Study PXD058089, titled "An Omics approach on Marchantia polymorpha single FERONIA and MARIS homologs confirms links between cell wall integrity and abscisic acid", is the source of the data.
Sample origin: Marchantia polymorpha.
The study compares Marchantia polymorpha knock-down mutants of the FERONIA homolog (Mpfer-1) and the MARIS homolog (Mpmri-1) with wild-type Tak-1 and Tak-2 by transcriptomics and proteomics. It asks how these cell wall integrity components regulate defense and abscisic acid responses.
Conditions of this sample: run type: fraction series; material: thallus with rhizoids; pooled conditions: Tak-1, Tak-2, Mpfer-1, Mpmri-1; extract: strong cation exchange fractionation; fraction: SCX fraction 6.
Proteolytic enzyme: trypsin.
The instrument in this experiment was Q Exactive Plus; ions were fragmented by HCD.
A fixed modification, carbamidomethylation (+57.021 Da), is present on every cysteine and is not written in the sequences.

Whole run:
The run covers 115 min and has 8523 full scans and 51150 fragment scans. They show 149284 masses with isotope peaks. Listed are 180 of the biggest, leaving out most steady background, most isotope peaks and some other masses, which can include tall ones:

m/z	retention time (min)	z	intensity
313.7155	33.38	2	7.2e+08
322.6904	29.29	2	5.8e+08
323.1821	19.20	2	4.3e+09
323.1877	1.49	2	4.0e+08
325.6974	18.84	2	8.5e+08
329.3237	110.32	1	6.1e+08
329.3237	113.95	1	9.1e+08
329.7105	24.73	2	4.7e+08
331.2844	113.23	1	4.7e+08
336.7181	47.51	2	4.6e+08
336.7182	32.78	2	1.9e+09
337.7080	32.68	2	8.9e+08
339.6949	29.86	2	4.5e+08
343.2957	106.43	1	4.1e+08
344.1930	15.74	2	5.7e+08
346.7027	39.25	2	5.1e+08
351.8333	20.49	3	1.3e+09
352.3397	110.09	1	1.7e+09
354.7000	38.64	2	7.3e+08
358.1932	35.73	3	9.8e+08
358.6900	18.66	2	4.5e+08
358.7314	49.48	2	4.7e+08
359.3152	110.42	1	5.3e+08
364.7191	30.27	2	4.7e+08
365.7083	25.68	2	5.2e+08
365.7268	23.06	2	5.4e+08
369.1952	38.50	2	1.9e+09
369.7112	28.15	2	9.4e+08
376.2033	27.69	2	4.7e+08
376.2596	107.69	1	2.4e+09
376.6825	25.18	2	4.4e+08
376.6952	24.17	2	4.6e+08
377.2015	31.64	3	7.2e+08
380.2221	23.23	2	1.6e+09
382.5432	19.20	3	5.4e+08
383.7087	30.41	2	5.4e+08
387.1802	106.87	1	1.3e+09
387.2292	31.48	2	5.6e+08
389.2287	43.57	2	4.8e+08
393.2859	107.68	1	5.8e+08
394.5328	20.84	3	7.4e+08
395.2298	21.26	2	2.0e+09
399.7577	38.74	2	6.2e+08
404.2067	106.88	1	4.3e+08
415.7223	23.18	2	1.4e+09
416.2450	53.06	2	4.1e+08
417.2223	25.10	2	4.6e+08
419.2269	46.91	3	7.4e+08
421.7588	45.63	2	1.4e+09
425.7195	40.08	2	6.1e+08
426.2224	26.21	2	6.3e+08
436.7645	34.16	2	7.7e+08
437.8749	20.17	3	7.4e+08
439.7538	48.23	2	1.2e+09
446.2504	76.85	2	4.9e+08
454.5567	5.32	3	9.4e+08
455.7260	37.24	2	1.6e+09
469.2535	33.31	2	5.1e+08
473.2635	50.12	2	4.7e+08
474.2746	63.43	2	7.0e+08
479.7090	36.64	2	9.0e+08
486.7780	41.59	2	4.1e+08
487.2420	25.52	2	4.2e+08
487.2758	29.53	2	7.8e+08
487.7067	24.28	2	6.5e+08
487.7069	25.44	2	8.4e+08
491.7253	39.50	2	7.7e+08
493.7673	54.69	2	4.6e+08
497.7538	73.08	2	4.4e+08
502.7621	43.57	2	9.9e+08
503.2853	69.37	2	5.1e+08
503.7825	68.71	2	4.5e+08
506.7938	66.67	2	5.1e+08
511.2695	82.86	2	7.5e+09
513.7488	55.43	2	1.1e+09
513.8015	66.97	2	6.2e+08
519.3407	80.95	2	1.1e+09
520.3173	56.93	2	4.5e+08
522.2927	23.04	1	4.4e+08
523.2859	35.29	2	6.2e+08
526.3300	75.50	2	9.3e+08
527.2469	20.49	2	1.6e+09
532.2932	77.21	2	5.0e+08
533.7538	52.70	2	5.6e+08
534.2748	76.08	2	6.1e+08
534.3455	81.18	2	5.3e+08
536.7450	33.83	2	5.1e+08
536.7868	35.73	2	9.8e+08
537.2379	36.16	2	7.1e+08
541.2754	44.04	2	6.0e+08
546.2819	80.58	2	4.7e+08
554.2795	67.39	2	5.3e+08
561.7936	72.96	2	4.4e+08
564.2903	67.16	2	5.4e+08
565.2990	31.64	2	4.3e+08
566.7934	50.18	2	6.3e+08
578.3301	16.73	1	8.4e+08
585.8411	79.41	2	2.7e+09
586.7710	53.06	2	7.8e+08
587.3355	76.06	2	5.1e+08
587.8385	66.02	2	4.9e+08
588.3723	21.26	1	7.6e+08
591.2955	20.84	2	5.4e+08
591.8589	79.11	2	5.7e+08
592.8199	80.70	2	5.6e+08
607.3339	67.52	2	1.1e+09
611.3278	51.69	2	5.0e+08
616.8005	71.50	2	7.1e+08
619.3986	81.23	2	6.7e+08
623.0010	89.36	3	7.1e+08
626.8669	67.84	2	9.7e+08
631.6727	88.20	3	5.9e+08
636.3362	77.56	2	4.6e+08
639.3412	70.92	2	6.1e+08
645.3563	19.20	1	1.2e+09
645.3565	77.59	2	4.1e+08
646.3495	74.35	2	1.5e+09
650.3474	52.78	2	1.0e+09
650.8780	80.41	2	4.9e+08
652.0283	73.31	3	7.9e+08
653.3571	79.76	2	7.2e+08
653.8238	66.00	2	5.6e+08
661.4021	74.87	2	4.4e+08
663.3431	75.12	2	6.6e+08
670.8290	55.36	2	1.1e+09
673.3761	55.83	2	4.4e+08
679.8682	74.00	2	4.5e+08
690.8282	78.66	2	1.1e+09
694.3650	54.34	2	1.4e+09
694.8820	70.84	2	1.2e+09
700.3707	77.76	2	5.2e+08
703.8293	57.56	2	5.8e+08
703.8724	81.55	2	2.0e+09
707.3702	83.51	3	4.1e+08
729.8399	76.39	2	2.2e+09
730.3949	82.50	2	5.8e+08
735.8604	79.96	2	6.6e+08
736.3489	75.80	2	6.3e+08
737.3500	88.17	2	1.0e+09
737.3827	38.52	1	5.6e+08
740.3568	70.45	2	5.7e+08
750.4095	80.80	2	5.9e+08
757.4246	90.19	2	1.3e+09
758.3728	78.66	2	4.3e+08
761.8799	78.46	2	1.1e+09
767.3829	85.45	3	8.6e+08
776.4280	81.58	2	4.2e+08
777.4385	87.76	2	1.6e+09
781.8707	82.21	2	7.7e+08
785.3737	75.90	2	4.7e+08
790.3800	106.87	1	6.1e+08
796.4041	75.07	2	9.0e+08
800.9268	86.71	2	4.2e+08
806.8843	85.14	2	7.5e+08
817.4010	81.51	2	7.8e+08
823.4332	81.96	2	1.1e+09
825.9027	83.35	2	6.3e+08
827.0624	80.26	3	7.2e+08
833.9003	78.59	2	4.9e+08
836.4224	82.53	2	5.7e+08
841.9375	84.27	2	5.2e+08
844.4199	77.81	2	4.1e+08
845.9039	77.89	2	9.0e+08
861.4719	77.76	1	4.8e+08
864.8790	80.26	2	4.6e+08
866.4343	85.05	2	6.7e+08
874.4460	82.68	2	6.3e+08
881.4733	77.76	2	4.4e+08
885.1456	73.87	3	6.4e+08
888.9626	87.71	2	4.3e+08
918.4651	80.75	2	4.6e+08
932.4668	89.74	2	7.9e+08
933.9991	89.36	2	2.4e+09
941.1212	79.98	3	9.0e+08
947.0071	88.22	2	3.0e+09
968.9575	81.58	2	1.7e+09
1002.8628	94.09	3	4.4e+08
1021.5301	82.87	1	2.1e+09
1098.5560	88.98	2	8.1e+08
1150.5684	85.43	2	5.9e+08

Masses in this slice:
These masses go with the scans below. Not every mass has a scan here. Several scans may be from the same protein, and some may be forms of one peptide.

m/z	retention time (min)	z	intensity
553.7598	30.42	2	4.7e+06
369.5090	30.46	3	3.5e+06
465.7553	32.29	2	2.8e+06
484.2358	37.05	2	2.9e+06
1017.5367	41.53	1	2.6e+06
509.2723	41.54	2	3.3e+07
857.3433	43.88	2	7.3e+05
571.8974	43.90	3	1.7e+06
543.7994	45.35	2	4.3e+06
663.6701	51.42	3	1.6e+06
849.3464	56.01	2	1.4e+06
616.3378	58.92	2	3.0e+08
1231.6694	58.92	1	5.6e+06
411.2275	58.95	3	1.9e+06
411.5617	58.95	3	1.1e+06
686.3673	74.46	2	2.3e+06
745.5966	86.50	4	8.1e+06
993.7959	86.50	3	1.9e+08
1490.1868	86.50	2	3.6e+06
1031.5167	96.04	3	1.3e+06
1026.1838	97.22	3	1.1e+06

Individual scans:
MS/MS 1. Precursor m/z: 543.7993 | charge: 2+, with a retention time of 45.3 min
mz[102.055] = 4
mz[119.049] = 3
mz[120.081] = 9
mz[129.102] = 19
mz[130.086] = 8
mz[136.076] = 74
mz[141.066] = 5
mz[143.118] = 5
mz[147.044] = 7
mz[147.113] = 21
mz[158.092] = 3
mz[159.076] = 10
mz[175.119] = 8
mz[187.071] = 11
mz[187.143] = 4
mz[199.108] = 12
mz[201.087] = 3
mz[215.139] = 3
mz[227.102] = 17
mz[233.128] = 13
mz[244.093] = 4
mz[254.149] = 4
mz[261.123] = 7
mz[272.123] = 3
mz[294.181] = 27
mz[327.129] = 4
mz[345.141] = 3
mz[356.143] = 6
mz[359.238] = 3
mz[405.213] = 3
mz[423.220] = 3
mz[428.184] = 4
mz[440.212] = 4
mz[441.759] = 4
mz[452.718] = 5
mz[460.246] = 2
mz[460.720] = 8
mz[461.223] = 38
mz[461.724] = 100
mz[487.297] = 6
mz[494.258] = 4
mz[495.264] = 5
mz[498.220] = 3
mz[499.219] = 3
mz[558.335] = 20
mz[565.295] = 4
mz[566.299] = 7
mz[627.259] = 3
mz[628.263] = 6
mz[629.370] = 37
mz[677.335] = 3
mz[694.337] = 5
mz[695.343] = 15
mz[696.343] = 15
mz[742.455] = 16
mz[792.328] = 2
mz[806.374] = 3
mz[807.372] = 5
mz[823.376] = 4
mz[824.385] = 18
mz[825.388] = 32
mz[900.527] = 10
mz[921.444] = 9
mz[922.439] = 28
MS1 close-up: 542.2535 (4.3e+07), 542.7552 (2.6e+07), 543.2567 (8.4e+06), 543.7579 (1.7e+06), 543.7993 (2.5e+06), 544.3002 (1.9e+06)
Shortlist: {"GEGTLAAQALR": "99%"}
Peak labels: 102.055 immonium E; 158.092 y1-NH3; 159.076 a2; 175.119 y1; 187.071 b2; 244.093 b3; 327.129 b4-H2O; 345.141 b4; 359.238 y3; 440.212 b5-H2O; 441.759 y9-H2O(2+); 487.297 y4; 558.335 y5; 629.370 y6; 742.455 y7; 900.527 y9
Probably mixed in: YPEEAAEFK/2 at m/z 542.25, with 147.113 y1; 261.123 b2; 294.181 y2; 423.220 y3; 494.258 y4; 565.295 y5; 694.337 y6; 823.376 y7

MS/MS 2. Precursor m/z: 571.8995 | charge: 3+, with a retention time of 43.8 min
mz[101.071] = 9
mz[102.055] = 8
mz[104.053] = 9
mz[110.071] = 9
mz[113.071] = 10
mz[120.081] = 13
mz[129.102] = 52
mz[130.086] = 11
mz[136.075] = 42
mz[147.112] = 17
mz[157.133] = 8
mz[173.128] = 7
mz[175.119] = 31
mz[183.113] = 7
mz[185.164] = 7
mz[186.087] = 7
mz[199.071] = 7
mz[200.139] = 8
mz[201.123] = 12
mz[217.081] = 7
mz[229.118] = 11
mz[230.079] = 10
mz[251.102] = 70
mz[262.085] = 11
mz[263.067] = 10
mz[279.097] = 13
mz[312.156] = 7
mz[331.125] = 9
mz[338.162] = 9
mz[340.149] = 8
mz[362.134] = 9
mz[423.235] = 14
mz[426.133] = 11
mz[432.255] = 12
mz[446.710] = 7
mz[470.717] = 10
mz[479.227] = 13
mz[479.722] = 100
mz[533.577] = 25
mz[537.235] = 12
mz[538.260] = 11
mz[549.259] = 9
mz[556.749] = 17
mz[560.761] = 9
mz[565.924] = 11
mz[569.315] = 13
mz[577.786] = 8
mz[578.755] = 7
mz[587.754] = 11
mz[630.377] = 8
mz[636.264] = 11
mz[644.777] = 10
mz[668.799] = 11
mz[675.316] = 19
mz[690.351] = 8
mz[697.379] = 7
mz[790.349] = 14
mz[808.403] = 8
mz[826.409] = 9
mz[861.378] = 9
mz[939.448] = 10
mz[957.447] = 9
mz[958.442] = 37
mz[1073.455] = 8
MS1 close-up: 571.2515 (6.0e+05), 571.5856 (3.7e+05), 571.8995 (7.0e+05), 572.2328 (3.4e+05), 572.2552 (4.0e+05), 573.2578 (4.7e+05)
Shortlist: {"DYM[Oxidation]NTDPADHDFTR": "99%"}
Peak labels: 104.053 immonium M; 110.071 immonium H; 120.081 immonium F; 136.075 immonium Y; 175.119 y1; 199.071 internal TD-H2O; 217.081 internal TD; 251.102 a2; 262.085 internal M[Oxidation]N; 279.097 b2; 331.125 internal NTD; 338.162 y5(2+); 362.134 b3-CH4SO; 423.235 y3; 426.133 b3; 470.717 y8-H2O(2+); 479.722 y8(2+); 537.235 y9(2+); 538.260 y4; 578.755 y10-H2O(2+); 587.754 y10(2+); 636.264 y11-NH3(2+); 644.777 y11(2+); 675.316 y5; 790.349 y6; 861.378 y7; 958.442 y8; 1073.455 y9

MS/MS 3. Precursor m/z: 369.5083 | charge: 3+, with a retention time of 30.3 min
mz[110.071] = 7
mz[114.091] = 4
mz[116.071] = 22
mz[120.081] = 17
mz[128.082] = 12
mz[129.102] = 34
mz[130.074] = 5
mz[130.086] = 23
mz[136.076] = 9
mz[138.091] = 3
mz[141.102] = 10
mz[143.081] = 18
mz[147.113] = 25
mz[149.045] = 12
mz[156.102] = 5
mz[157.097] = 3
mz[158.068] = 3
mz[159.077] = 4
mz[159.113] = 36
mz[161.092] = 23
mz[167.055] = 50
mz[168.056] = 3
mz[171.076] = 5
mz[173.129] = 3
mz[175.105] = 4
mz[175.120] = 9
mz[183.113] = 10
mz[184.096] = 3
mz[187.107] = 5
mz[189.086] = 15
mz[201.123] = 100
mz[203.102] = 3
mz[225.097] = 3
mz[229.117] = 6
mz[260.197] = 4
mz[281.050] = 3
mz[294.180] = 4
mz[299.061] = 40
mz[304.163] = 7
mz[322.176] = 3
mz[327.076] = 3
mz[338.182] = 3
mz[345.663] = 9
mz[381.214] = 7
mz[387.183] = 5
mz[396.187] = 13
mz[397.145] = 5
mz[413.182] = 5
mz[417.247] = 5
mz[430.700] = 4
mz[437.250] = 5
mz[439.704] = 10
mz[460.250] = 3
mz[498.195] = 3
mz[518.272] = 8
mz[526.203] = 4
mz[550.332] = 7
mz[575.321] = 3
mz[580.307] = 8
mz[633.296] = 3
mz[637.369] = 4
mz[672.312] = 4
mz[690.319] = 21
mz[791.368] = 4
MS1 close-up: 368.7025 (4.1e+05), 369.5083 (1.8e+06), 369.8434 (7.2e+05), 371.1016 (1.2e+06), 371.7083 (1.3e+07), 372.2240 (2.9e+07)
Shortlist: {"DLSTGDHSFK": "99%"}
Peak labels: 110.071 immonium H; 120.081 immonium F; 129.102 y1-H2O; 130.086 y1-NH3; 147.113 y1; 201.123 a2; 229.117 b2; 294.180 y2; 345.663 y6(2+); 381.214 y3; 387.183 y7-H2O(2+); 396.187 y7(2+); 397.145 internal GDHS; 430.700 y8-H2O(2+); 439.704 y8(2+); 518.272 y4; 633.296 y5; 672.312 y6-H2O; 690.319 y6; 791.368 y7

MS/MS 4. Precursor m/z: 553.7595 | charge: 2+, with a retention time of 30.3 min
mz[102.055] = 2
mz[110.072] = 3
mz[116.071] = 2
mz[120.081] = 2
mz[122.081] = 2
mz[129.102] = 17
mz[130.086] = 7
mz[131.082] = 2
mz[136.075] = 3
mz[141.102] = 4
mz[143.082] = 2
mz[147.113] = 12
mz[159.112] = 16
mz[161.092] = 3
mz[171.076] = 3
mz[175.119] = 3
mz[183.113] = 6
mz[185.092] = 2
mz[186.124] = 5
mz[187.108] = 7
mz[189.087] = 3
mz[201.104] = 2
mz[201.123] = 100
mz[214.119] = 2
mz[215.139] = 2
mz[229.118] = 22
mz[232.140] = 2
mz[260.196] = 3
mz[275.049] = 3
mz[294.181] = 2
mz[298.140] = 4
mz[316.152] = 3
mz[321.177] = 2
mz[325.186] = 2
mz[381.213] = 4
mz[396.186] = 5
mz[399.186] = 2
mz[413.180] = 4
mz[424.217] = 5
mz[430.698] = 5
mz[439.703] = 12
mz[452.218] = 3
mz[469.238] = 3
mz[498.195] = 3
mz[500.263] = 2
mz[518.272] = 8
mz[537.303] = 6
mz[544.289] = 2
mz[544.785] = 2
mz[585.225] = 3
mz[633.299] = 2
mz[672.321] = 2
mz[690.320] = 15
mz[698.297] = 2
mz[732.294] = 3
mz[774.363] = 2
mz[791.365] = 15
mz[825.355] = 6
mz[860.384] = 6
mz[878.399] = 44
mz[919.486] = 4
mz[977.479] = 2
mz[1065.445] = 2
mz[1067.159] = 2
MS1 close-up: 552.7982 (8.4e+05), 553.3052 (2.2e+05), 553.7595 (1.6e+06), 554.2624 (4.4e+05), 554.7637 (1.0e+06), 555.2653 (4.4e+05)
The same neutral mass as scan 3, in a different charge state and at about the same time. Shared peaks include scan 3's y2, y3, y4, y5, y6, y7, y7(2+) and y8(2+).
Shortlist: {"DLSTGDHSFK": "99%"}
Peak labels: 110.072 immonium H; 120.081 immonium F; 129.102 y1-H2O; 130.086 y1-NH3; 147.113 y1; 161.092 internal ST-CO; 171.076 internal ST-H2O; 189.087 internal ST; 201.123 a2; 229.118 b2; 294.181 y2; 298.140 b3-H2O; 316.152 b3; 381.213 y3; 396.186 y7(2+); 399.186 b4-H2O; 430.698 y8-H2O(2+); 439.703 y8(2+); 500.263 y4-H2O; 518.272 y4; 633.299 y5; 690.320 y6; 791.365 y7; 860.384 y8-H2O; 878.399 y8

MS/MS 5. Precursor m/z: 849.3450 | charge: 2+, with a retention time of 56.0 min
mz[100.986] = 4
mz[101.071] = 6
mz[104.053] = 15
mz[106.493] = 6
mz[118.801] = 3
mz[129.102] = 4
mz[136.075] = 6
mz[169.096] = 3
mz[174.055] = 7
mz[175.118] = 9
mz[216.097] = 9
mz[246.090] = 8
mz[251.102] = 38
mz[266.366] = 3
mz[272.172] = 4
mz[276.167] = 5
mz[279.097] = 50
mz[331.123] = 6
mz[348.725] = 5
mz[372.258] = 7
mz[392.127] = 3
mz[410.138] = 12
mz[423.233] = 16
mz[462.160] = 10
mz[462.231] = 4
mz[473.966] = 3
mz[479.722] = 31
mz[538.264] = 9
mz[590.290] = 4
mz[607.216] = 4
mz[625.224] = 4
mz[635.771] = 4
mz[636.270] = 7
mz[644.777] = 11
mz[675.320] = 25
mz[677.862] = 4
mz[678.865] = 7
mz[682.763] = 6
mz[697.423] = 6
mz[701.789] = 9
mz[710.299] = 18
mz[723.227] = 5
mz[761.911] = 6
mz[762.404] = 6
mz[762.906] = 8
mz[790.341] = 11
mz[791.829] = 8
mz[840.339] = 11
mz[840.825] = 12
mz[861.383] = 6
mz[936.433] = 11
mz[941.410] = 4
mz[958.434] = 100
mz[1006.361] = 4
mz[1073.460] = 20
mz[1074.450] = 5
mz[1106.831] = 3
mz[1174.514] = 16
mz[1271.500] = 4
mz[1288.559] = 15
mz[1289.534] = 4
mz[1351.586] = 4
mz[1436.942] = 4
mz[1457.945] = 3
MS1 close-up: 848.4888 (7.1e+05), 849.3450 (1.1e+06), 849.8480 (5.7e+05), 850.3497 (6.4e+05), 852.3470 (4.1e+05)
Relative to scan 2, the neutral mass is about 16.00 Da lighter. Recurring here: scan 2's y4, y5, y6, y7, y8, y8(2+), y9 and y11(2+). Shifted by that mass: that scan's b3 to 410.138.
Shortlist: {"DYMNTDPADHDFTR": "99%"}
Peak labels: 104.053 immonium M; 136.075 immonium Y; 169.096 internal PA; 175.118 y1; 216.097 internal NT; 246.090 internal MN; 251.102 a2; 276.167 y2; 279.097 b2; 331.123 internal NTD; 392.127 b3-H2O; 410.138 b3; 423.233 y3; 462.160 internal MNTD; 479.722 y8(2+); 538.264 y4; 607.216 b5-H2O; 625.224 b5; 635.771 y11-H2O(2+); 636.270 y11-NH3(2+); 644.777 y11(2+); 675.320 y5; 701.789 y12-NH3(2+); 710.299 y12(2+); 723.227 b6-NH3; 790.341 y6; 791.829 y13(2+); 840.339 precursor-H2O(2+); 840.825 precursor-NH3(2+); 861.383 y7; 941.410 y8-NH3; 958.434 y8; 1073.460 y9; 1174.514 y10; 1288.559 y11

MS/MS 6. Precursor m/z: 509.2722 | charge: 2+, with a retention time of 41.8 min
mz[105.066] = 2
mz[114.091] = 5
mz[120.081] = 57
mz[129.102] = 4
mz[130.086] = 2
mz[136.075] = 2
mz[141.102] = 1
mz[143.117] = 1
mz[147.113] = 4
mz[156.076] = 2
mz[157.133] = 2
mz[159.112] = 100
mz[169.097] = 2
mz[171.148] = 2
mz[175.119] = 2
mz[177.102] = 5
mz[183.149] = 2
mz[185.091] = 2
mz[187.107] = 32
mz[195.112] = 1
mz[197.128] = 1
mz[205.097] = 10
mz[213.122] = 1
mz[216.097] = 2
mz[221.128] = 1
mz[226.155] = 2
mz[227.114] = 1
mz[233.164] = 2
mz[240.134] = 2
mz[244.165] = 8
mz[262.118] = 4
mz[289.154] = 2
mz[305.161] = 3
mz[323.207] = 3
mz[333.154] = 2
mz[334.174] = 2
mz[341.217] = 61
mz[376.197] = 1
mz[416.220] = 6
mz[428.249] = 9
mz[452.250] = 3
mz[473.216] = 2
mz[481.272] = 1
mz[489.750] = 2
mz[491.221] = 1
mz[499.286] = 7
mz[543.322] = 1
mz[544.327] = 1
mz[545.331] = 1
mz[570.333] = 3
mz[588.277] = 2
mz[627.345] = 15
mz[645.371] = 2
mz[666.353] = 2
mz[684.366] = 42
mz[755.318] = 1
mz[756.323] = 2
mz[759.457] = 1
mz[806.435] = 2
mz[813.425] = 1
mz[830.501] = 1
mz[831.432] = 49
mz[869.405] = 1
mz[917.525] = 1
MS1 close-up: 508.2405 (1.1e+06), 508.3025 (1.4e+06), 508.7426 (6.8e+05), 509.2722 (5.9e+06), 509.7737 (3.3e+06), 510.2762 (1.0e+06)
Shortlist: {"SVFGGAASPPK": "99%"}
Peak labels: 120.081 immonium F; 129.102 y1-H2O; 130.086 y1-NH3; 147.113 y1; 159.112 a2; 169.097 b2-H2O; 177.102 internal FG-CO; 185.091 internal SP; 187.107 b2; 195.112 internal PP; 205.097 internal FG; 226.155 y2-H2O; 244.165 y2; 262.118 internal FGG; 323.207 y3-H2O; 333.154 internal FGGA; 334.174 b3; 341.217 y3; 416.220 y9(2+); 428.249 y4; 481.272 y5-H2O; 499.286 y5; 627.345 y7; 666.353 y8-H2O; 684.366 y8; 813.425 y9-H2O; 831.432 y9

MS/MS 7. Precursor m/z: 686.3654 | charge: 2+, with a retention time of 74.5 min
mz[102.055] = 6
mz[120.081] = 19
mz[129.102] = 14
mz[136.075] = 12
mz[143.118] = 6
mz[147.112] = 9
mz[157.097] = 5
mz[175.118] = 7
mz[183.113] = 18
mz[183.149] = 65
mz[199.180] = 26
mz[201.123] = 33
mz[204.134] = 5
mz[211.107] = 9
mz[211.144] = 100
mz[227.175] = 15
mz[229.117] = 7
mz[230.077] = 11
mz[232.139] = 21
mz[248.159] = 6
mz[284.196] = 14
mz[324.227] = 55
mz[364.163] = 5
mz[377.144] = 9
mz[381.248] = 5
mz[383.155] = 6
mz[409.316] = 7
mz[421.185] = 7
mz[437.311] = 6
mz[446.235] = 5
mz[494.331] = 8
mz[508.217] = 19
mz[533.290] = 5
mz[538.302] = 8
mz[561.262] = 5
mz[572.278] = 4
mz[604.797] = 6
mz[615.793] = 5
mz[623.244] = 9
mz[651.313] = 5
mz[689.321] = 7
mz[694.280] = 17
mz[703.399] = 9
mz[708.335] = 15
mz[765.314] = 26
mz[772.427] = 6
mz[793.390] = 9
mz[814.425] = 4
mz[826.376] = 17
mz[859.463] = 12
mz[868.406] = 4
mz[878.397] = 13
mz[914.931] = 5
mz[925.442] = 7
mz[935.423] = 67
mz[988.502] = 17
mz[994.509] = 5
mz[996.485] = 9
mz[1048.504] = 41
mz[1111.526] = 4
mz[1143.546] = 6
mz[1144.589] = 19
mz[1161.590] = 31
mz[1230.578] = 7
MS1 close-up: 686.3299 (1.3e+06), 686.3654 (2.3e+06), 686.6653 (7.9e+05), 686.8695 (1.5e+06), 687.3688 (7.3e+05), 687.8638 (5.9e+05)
Shortlist: {"PIIIGLAADSGCGK": "99%"}
Peak labels: 129.102 y1-H2O; 147.112 y1; 183.149 a2; 199.180 internal II-CO; 204.134 y2; 211.144 b2; 227.175 internal II; 284.196 internal IIG; 324.227 b3; 364.163 y3; 409.316 a4; 421.185 y4; 437.311 b4; 494.331 b5; 508.217 y5; 623.244 y6; 694.280 y7; 765.314 y8; 878.397 y9; 935.423 y10; 1048.504 y11; 1161.590 y12

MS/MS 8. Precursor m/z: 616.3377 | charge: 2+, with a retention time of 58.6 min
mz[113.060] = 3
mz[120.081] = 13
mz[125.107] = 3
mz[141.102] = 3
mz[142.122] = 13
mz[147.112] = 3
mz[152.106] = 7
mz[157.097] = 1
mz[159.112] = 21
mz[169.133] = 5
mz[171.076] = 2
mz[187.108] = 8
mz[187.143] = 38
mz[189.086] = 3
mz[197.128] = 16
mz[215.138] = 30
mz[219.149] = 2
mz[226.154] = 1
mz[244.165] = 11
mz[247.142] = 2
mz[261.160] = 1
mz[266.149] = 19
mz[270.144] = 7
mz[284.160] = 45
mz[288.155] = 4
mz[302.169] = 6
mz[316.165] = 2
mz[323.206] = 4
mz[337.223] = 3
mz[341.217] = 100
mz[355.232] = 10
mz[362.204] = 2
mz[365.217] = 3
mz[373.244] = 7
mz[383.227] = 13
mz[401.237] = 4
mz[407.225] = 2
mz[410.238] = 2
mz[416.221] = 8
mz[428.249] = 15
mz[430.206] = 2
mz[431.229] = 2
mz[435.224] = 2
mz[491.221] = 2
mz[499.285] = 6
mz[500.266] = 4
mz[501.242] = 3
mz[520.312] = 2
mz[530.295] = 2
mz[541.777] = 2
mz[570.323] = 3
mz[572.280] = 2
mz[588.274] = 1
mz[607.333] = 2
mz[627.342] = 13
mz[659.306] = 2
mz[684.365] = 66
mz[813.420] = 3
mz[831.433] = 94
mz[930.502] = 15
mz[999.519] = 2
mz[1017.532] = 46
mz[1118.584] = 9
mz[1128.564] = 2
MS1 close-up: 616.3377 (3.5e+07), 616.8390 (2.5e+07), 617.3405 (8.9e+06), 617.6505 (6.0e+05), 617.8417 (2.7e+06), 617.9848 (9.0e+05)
Relative to scan 6, this peptide measures about 214.13 Da heavier. Recurring here: scan 6's y2, y3, y4, y5, y7, y8, y9 and y9(2+). Shifted by that mass: that scan's b2 to 401.237 (b4 here).
Shortlist: {"LTSVFGGAASPPK": "99%"}
Peak labels: 120.081 immonium F; 147.112 y1; 159.112 internal SV-CO; 171.076 internal TS-H2O; 187.108 internal SV; 187.143 a2; 189.086 internal TS; 197.128 b2-H2O; 215.138 b2; 219.149 internal VF-CO; 226.154 y2-H2O; 244.165 y2; 247.142 internal VF; 270.144 internal TSV-H2O; 284.160 b3-H2O; 288.155 internal TSV; 302.169 b3; 323.206 y3-H2O; 341.217 y3; 373.244 a4; 383.227 b4-H2O; 401.237 b4; 410.238 y4-H2O; 416.221 y9(2+); 428.249 y4; 435.224 internal TSVF; 499.285 y5; 500.266 y11-H2O(2+); 530.295 b5-H2O; 570.323 y6; 607.333 precursor-H2O(2+); 627.342 y7; 684.365 y8; 813.420 y9-H2O; 831.433 y9; 930.502 y10; 999.519 y11-H2O; 1017.532 y11; 1118.584 y12

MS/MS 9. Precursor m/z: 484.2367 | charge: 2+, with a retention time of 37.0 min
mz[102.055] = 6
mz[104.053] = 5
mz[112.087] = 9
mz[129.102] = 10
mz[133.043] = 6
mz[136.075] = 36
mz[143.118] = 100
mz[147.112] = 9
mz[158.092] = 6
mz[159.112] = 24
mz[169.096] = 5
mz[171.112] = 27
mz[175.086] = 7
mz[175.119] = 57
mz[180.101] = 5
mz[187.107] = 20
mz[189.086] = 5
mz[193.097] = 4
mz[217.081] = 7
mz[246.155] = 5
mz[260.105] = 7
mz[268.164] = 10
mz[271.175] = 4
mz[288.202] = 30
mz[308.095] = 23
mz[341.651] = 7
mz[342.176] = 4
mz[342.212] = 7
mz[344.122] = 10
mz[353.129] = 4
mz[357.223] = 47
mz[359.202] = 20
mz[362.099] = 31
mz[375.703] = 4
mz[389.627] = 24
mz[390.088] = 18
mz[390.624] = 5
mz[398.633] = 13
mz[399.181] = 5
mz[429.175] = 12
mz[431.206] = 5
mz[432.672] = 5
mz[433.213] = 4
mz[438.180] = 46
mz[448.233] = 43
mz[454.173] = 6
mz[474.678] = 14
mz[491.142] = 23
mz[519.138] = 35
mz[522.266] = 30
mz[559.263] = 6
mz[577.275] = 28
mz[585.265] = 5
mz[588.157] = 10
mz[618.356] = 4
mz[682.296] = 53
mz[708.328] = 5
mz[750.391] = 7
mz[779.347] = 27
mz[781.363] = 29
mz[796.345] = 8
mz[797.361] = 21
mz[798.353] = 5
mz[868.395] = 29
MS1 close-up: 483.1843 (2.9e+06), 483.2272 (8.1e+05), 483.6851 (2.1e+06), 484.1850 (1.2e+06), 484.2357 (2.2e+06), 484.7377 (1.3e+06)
Shortlist: {"VSVCYPSR": "99%"}
Peak labels: 112.087 immonium R-NH3; 133.043 immonium C(cam); 136.075 immonium Y; 158.092 y1-NH3; 159.112 a2; 169.096 b2-H2O; 175.119 y1; 187.107 b2; 268.164 b3-H2O; 341.651 y5(2+); 342.176 y3-NH3; 359.202 y3; 522.266 y4; 682.296 y5; 781.363 y6; 868.395 y7

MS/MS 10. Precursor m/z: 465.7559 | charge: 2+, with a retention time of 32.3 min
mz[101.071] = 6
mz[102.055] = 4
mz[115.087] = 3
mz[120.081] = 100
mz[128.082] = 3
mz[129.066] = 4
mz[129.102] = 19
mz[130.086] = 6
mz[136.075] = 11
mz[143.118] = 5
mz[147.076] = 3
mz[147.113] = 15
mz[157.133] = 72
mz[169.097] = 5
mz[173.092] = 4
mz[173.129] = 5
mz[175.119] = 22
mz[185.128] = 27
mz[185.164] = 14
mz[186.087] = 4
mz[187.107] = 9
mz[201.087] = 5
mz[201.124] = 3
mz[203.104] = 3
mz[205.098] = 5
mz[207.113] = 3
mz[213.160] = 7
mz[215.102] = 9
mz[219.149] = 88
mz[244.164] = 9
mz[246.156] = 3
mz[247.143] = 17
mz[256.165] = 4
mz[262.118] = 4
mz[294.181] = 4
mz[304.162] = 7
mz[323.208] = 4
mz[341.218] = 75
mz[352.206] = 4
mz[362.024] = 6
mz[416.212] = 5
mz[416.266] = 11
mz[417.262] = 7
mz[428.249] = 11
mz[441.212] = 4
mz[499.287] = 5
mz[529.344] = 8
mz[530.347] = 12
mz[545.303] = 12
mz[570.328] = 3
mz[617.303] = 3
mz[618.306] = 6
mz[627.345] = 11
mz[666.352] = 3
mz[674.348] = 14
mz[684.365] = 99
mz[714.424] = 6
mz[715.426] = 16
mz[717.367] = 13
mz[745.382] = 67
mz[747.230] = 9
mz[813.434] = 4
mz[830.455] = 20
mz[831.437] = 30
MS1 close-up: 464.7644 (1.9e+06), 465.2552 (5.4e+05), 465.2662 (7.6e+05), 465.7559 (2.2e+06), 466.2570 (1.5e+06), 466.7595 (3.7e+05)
Relative to scan 6, this peptide measures about 87.03 Da lighter. The peaks in common include scan 6's y1, y2, y3, y4, y5, y7, y8 and y9. Shifted by that mass: that scan's b3 to 247.143 (b2 here).
Shortlist: {"VFGGAASPPK": "99%"}
Peak labels: 101.071 internal GA-CO; 120.081 immonium F; 129.066 internal GA; 129.102 y1-H2O; 130.086 y1-NH3; 147.113 y1; 186.087 internal GGA; 205.098 internal FG; 219.149 a2; 244.164 y2; 247.143 b2; 262.118 internal FGG; 304.162 b3; 323.208 y3-H2O; 341.218 y3; 428.249 y4; 499.287 y5; 570.328 y6; 627.345 y7; 666.352 y8-H2O; 684.365 y8; 831.437 y9

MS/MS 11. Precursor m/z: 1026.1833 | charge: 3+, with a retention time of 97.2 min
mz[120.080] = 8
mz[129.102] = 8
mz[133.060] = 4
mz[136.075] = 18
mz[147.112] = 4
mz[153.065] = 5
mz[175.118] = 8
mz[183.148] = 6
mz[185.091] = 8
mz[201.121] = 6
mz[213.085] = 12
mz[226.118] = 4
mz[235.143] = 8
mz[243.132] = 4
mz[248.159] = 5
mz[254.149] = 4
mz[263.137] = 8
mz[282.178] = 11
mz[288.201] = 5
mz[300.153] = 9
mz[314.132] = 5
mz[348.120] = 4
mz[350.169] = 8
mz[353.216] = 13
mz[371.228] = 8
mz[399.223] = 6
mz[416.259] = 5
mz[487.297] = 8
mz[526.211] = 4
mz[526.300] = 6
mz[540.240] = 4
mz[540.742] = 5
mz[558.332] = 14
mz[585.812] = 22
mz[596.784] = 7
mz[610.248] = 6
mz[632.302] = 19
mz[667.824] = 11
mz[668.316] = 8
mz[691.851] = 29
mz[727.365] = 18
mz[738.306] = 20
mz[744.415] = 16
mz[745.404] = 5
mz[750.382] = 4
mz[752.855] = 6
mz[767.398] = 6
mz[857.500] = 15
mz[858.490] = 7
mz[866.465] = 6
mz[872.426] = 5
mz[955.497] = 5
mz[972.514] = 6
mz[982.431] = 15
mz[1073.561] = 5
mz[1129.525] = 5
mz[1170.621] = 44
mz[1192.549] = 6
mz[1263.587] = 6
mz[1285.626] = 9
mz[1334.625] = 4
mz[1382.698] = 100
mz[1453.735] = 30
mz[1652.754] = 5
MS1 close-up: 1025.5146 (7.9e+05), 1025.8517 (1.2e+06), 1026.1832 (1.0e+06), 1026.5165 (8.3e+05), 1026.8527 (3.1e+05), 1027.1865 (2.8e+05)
Shortlist: {"VYSMEQPFPLAASTVAPDPTDLWAAQIR as its M+2 isotope": "99%"}
Peak labels: 120.080 immonium F; 136.075 immonium Y; 175.118 y1; 185.091 internal PD-CO; 201.121 internal TV; 213.085 internal PD; 226.118 internal QP; 235.143 a2; 263.137 b2; 282.178 internal PLA; 288.201 y2; 314.132 internal DPT; 348.120 internal SME; 350.169 b3; 353.216 internal PLAA; 416.259 y3; 487.297 y4; 526.211 internal PDPTD; 526.300 internal PFPLA; 558.332 y5; 585.812 y10(2+); 610.248 b5; 691.851 y12(2+); 727.365 y13(2+); 738.306 b6; 744.415 y6; 857.500 y7; 955.497 y8-NH3; 972.514 y8; 982.431 b8; 1073.561 y9; 1170.621 y10; 1192.549 b10; 1263.587 b11; 1285.626 y11; 1334.625 b12; 1382.698 y12; 1453.735 y13

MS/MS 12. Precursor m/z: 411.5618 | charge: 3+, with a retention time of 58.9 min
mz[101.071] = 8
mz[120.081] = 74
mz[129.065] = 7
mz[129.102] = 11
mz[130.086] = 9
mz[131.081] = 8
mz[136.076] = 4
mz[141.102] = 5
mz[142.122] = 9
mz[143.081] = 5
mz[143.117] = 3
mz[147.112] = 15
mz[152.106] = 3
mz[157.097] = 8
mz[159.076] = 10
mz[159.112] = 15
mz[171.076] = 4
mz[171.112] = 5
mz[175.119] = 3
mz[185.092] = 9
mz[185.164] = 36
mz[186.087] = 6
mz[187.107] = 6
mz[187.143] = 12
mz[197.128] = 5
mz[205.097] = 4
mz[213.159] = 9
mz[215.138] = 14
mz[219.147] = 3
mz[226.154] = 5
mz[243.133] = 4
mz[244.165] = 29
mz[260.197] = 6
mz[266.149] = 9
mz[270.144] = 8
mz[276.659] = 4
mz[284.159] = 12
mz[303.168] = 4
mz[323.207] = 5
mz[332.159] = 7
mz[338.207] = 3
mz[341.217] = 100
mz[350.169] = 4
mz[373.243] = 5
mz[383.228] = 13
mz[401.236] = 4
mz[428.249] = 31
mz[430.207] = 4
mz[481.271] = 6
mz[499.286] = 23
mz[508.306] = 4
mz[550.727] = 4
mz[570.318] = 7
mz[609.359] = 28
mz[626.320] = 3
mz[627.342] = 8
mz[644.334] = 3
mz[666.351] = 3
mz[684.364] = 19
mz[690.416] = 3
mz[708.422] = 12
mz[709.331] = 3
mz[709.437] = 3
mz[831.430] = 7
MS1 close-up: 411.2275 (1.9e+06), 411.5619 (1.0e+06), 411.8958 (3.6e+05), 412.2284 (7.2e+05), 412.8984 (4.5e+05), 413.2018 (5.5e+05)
Shortlist: {"LTSVFGGAASPPK as its M+1 isotope": "99%"}
Peak labels: 101.071 internal GA-CO; 120.081 immonium F; 129.065 internal GA; 129.102 y1-H2O; 130.086 y1-NH3; 131.081 internal AS-CO; 143.081 internal AA; 147.112 y1; 157.097 internal SP-CO; 159.076 internal AS; 159.112 internal SV-CO; 171.112 y3(2+); 185.092 internal SP; 186.087 internal GGA; 187.107 internal SV; 187.143 a2; 197.128 b2-H2O; 205.097 internal FG; 215.138 b2; 226.154 y2-H2O; 244.165 y2; 276.659 y6-H2O(2+); 284.159 b3-H2O; 323.207 y3-H2O; 341.217 y3; 373.243 a4; 383.228 b4-H2O; 401.236 b4; 428.249 y4; 481.271 y5-H2O; 499.286 y5; 570.318 y6; 627.342 y7; 644.334 b7-H2O; 666.351 y8-H2O; 684.364 y8; 831.430 y9

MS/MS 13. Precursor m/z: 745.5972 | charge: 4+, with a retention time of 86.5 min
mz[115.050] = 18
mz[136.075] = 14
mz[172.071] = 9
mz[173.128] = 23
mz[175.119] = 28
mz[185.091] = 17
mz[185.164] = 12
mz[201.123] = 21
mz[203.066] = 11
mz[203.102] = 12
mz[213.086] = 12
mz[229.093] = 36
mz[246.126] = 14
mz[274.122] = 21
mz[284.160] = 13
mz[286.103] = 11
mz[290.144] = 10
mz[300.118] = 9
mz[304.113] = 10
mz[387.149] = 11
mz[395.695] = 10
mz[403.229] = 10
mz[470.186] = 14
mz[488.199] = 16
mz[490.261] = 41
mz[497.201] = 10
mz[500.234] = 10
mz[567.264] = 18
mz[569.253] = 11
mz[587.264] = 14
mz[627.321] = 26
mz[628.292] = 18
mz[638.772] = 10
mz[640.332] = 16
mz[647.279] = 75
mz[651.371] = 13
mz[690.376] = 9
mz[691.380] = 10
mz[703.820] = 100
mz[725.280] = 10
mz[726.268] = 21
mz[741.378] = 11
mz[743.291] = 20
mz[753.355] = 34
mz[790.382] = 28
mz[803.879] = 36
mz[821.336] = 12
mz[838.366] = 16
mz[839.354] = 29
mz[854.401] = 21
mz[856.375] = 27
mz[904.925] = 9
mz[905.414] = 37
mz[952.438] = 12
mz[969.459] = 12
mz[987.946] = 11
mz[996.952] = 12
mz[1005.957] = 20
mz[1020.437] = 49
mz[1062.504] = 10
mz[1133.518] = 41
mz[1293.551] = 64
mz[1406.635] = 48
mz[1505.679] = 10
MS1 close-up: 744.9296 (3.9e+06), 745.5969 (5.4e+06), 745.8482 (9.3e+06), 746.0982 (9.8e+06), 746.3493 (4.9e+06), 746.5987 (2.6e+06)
Shortlist: {"GGNPDSNTLISDTTTVICLDDYHSLDR": "99%"}
Peak labels: 115.050 b2; 136.075 immonium Y; 172.071 internal GN; 173.128 internal IS-CO; 175.119 y1; 185.091 internal PD-CO; 201.123 internal IS; 203.066 internal DS; 203.102 internal TT; 213.086 internal PD; 229.093 b3; 246.126 internal IC-CO; 274.122 internal IC; 286.103 internal SDT-H2O; 290.144 y2; 300.118 internal PDS; 304.113 internal SDT; 395.695 y6(2+); 403.229 y3; 490.261 y4; 567.264 y9(2+); 627.321 y5; 628.292 internal PDSNTL; 638.772 y10-NH3(2+); 647.279 y10(2+); 703.820 y11(2+); 725.280 b8-H2O; 726.268 b8-NH3; 743.291 b8; 753.355 y12(2+); 790.382 y6; 803.879 y13(2+); 838.366 b9-H2O; 839.354 b9-NH3; 854.401 y14(2+); 856.375 b9; 904.925 y15(2+); 905.414 y7; 952.438 b10-NH3; 969.459 b10; 996.952 y17-H2O(2+); 1005.957 y17(2+); 1020.437 y8; 1062.504 y18(2+); 1133.518 y9; 1293.551 y10; 1406.635 y11

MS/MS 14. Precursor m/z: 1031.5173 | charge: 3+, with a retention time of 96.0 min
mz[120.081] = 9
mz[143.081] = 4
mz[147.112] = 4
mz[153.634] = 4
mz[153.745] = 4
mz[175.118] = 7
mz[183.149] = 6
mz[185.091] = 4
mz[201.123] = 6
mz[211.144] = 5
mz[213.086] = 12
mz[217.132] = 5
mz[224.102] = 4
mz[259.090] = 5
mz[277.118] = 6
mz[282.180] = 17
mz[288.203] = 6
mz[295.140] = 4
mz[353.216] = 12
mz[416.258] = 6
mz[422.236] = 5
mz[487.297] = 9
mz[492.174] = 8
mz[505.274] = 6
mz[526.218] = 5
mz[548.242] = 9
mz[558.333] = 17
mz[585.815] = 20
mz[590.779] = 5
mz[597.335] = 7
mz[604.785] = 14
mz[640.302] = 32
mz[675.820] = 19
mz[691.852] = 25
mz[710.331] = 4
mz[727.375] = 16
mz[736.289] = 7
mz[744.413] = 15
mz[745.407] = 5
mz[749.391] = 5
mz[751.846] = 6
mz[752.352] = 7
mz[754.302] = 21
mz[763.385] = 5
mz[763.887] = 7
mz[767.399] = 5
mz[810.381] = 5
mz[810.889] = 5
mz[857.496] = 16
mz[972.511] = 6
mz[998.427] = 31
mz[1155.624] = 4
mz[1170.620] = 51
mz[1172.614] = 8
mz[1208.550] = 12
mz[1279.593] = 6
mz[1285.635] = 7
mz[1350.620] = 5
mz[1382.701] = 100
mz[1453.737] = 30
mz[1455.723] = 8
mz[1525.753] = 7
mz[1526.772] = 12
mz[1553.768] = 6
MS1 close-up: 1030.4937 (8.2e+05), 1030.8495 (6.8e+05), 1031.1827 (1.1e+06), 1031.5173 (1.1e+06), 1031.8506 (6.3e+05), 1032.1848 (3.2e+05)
Shortlist: {"VYSM[Oxidation]EQPFPLAASTVAPDPTDLWAAQIR as its M+2 isotope": "99%"}
Peak labels: 120.081 immonium F; 143.081 internal AA; 175.118 y1; 183.149 internal PL-CO; 185.091 internal PD-CO; 201.123 internal TV; 211.144 internal PL; 213.086 internal PD; 282.180 internal PLA; 288.203 y2; 353.216 internal PLAA; 416.258 y3; 487.297 y4; 492.174 internal SM[Oxidation]EQ; 558.333 y5; 585.815 y10(2+); 597.335 internal PFPLAA; 691.852 y12(2+); 727.375 y13(2+); 736.289 b6-H2O; 744.413 y6; 754.302 b6; 857.496 y7; 972.511 y8; 998.427 b8; 1170.620 y10; 1208.550 b10; 1279.593 b11; 1285.635 y11; 1350.620 b12; 1382.701 y12; 1453.737 y13

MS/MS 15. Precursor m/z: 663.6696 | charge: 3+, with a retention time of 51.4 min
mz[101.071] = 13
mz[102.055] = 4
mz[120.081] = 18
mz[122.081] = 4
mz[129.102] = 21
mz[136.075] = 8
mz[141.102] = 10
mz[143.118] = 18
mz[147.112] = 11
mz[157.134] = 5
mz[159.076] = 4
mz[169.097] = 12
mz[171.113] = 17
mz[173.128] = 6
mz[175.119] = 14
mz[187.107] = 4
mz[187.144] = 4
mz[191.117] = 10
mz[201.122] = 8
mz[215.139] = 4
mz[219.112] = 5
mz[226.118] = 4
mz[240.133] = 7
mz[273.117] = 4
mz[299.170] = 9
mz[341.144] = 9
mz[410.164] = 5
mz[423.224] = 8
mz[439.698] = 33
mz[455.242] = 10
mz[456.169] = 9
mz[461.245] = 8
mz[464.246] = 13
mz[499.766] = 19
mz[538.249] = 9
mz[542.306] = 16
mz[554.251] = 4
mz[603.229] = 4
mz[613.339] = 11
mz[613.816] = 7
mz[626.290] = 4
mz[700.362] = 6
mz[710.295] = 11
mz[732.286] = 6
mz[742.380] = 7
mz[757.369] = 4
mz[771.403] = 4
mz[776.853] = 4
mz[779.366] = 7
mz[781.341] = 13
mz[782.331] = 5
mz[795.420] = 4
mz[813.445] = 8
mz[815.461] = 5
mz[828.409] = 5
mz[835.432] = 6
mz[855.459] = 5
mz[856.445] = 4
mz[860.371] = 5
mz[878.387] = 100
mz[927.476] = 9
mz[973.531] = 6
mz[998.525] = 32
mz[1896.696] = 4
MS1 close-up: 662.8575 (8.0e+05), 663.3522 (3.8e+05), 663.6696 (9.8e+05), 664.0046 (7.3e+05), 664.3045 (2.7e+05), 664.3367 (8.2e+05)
Shortlist: {"AVQKPTTSNAIPAGDDFEK": "99%"}
Peak labels: 101.071 immonium Q; 102.055 immonium E; 120.081 immonium F; 129.102 y1-H2O; 141.102 internal PA-CO; 143.118 a2; 147.112 y1; 169.097 internal PA; 171.113 b2; 226.118 internal PAG; 273.117 internal SNA; 299.170 b3; 341.144 internal PAGD; 423.224 y3; 439.698 y8(2+); 455.242 b9-H2O(2+); 456.169 internal PAGDD; 464.246 b9(2+); 499.766 b10(2+); 538.249 y4; 710.295 y6; 781.341 y7; 813.445 b8; 860.371 y8-H2O; 878.387 y8; 998.525 b10

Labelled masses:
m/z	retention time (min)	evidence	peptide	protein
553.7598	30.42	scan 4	DLSTGDHSFK	glucan endo-1,3-beta-D-glucosidase (A0A176VXJ8)
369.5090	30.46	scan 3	DLSTGDHSFK	glucan endo-1,3-beta-D-glucosidase (A0A176VXJ8)
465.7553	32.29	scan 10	VFGGAASPPK	Phosphoribulokinase (A0A176WTE0)
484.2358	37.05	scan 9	VSVCYPSR	glucan endo-1,3-beta-D-glucosidase (A0A176VXJ8)
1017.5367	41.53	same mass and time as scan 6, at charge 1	SVFGGAASPPK	Phosphoribulokinase (A0A176WTE0)
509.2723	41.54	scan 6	SVFGGAASPPK	Phosphoribulokinase (A0A176WTE0)
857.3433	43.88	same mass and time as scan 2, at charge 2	DYM[Oxidation]NTDPADHDFTR	glucan endo-1,3-beta-D-glucosidase (A0A176VXJ8)
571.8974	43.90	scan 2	DYM[Oxidation]NTDPADHDFTR	glucan endo-1,3-beta-D-glucosidase (A0A176VXJ8)
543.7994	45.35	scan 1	GEGTLAAQALR	Uncharacterized protein (A0A176VBK4)
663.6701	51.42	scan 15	AVQKPTTSNAIPAGDDFEK	Uncharacterized protein (A0A176VBK4)
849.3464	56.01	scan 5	DYMNTDPADHDFTR	glucan endo-1,3-beta-D-glucosidase (A0A176VXJ8)
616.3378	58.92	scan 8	LTSVFGGAASPPK	Phosphoribulokinase (A0A176WTE0)
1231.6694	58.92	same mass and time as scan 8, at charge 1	LTSVFGGAASPPK	Phosphoribulokinase (A0A176WTE0)
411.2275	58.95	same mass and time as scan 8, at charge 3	LTSVFGGAASPPK	Phosphoribulokinase (A0A176WTE0)
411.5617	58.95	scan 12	LTSVFGGAASPPK as its M+1 isotope	Phosphoribulokinase (A0A176WTE0)
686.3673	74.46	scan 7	PIIIGLAADSGCGK	Phosphoribulokinase (A0A176WTE0)
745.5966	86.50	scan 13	GGNPDSNTLISDTTTVICLDDYHSLDR	Phosphoribulokinase (A0A176WTE0)
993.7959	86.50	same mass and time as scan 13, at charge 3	GGNPDSNTLISDTTTVICLDDYHSLDR	Phosphoribulokinase (A0A176WTE0)
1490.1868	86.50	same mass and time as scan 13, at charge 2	GGNPDSNTLISDTTTVICLDDYHSLDR	Phosphoribulokinase (A0A176WTE0)
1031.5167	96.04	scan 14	VYSM[Oxidation]EQPFPLAASTVAPDPTDLWAAQIR as its M+2 isotope	glucan endo-1,3-beta-D-glucosidase (A0A176VXJ8)
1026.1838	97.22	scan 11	VYSMEQPFPLAASTVAPDPTDLWAAQIR as its M+2 isotope	glucan endo-1,3-beta-D-glucosidase (A0A176VXJ8)

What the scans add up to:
- Scans 1 and 15: 2 peptides of Uncharacterized protein (AXG93_436s1200, A0A176VBK4). These scans cover residues 171-181 and 397-415 of its 1064 residues.
- Scans 2, 3, 4, 5, 9, 11 and 14: 4 peptides of glucan endo-1,3-beta-D-glucosidase (AXG93_3856s1210, A0A176VXJ8). These scans cover residues 2-29, 65-72, 180-189 and 441-454 of its 722 residues.
- Scans 6, 7, 8, 10, 12 and 13: 5 peptides of Phosphoribulokinase (AXG93_4225s1160, A0A176WTE0). These scans cover residues 92-105 and 112-151 of its 437 residues.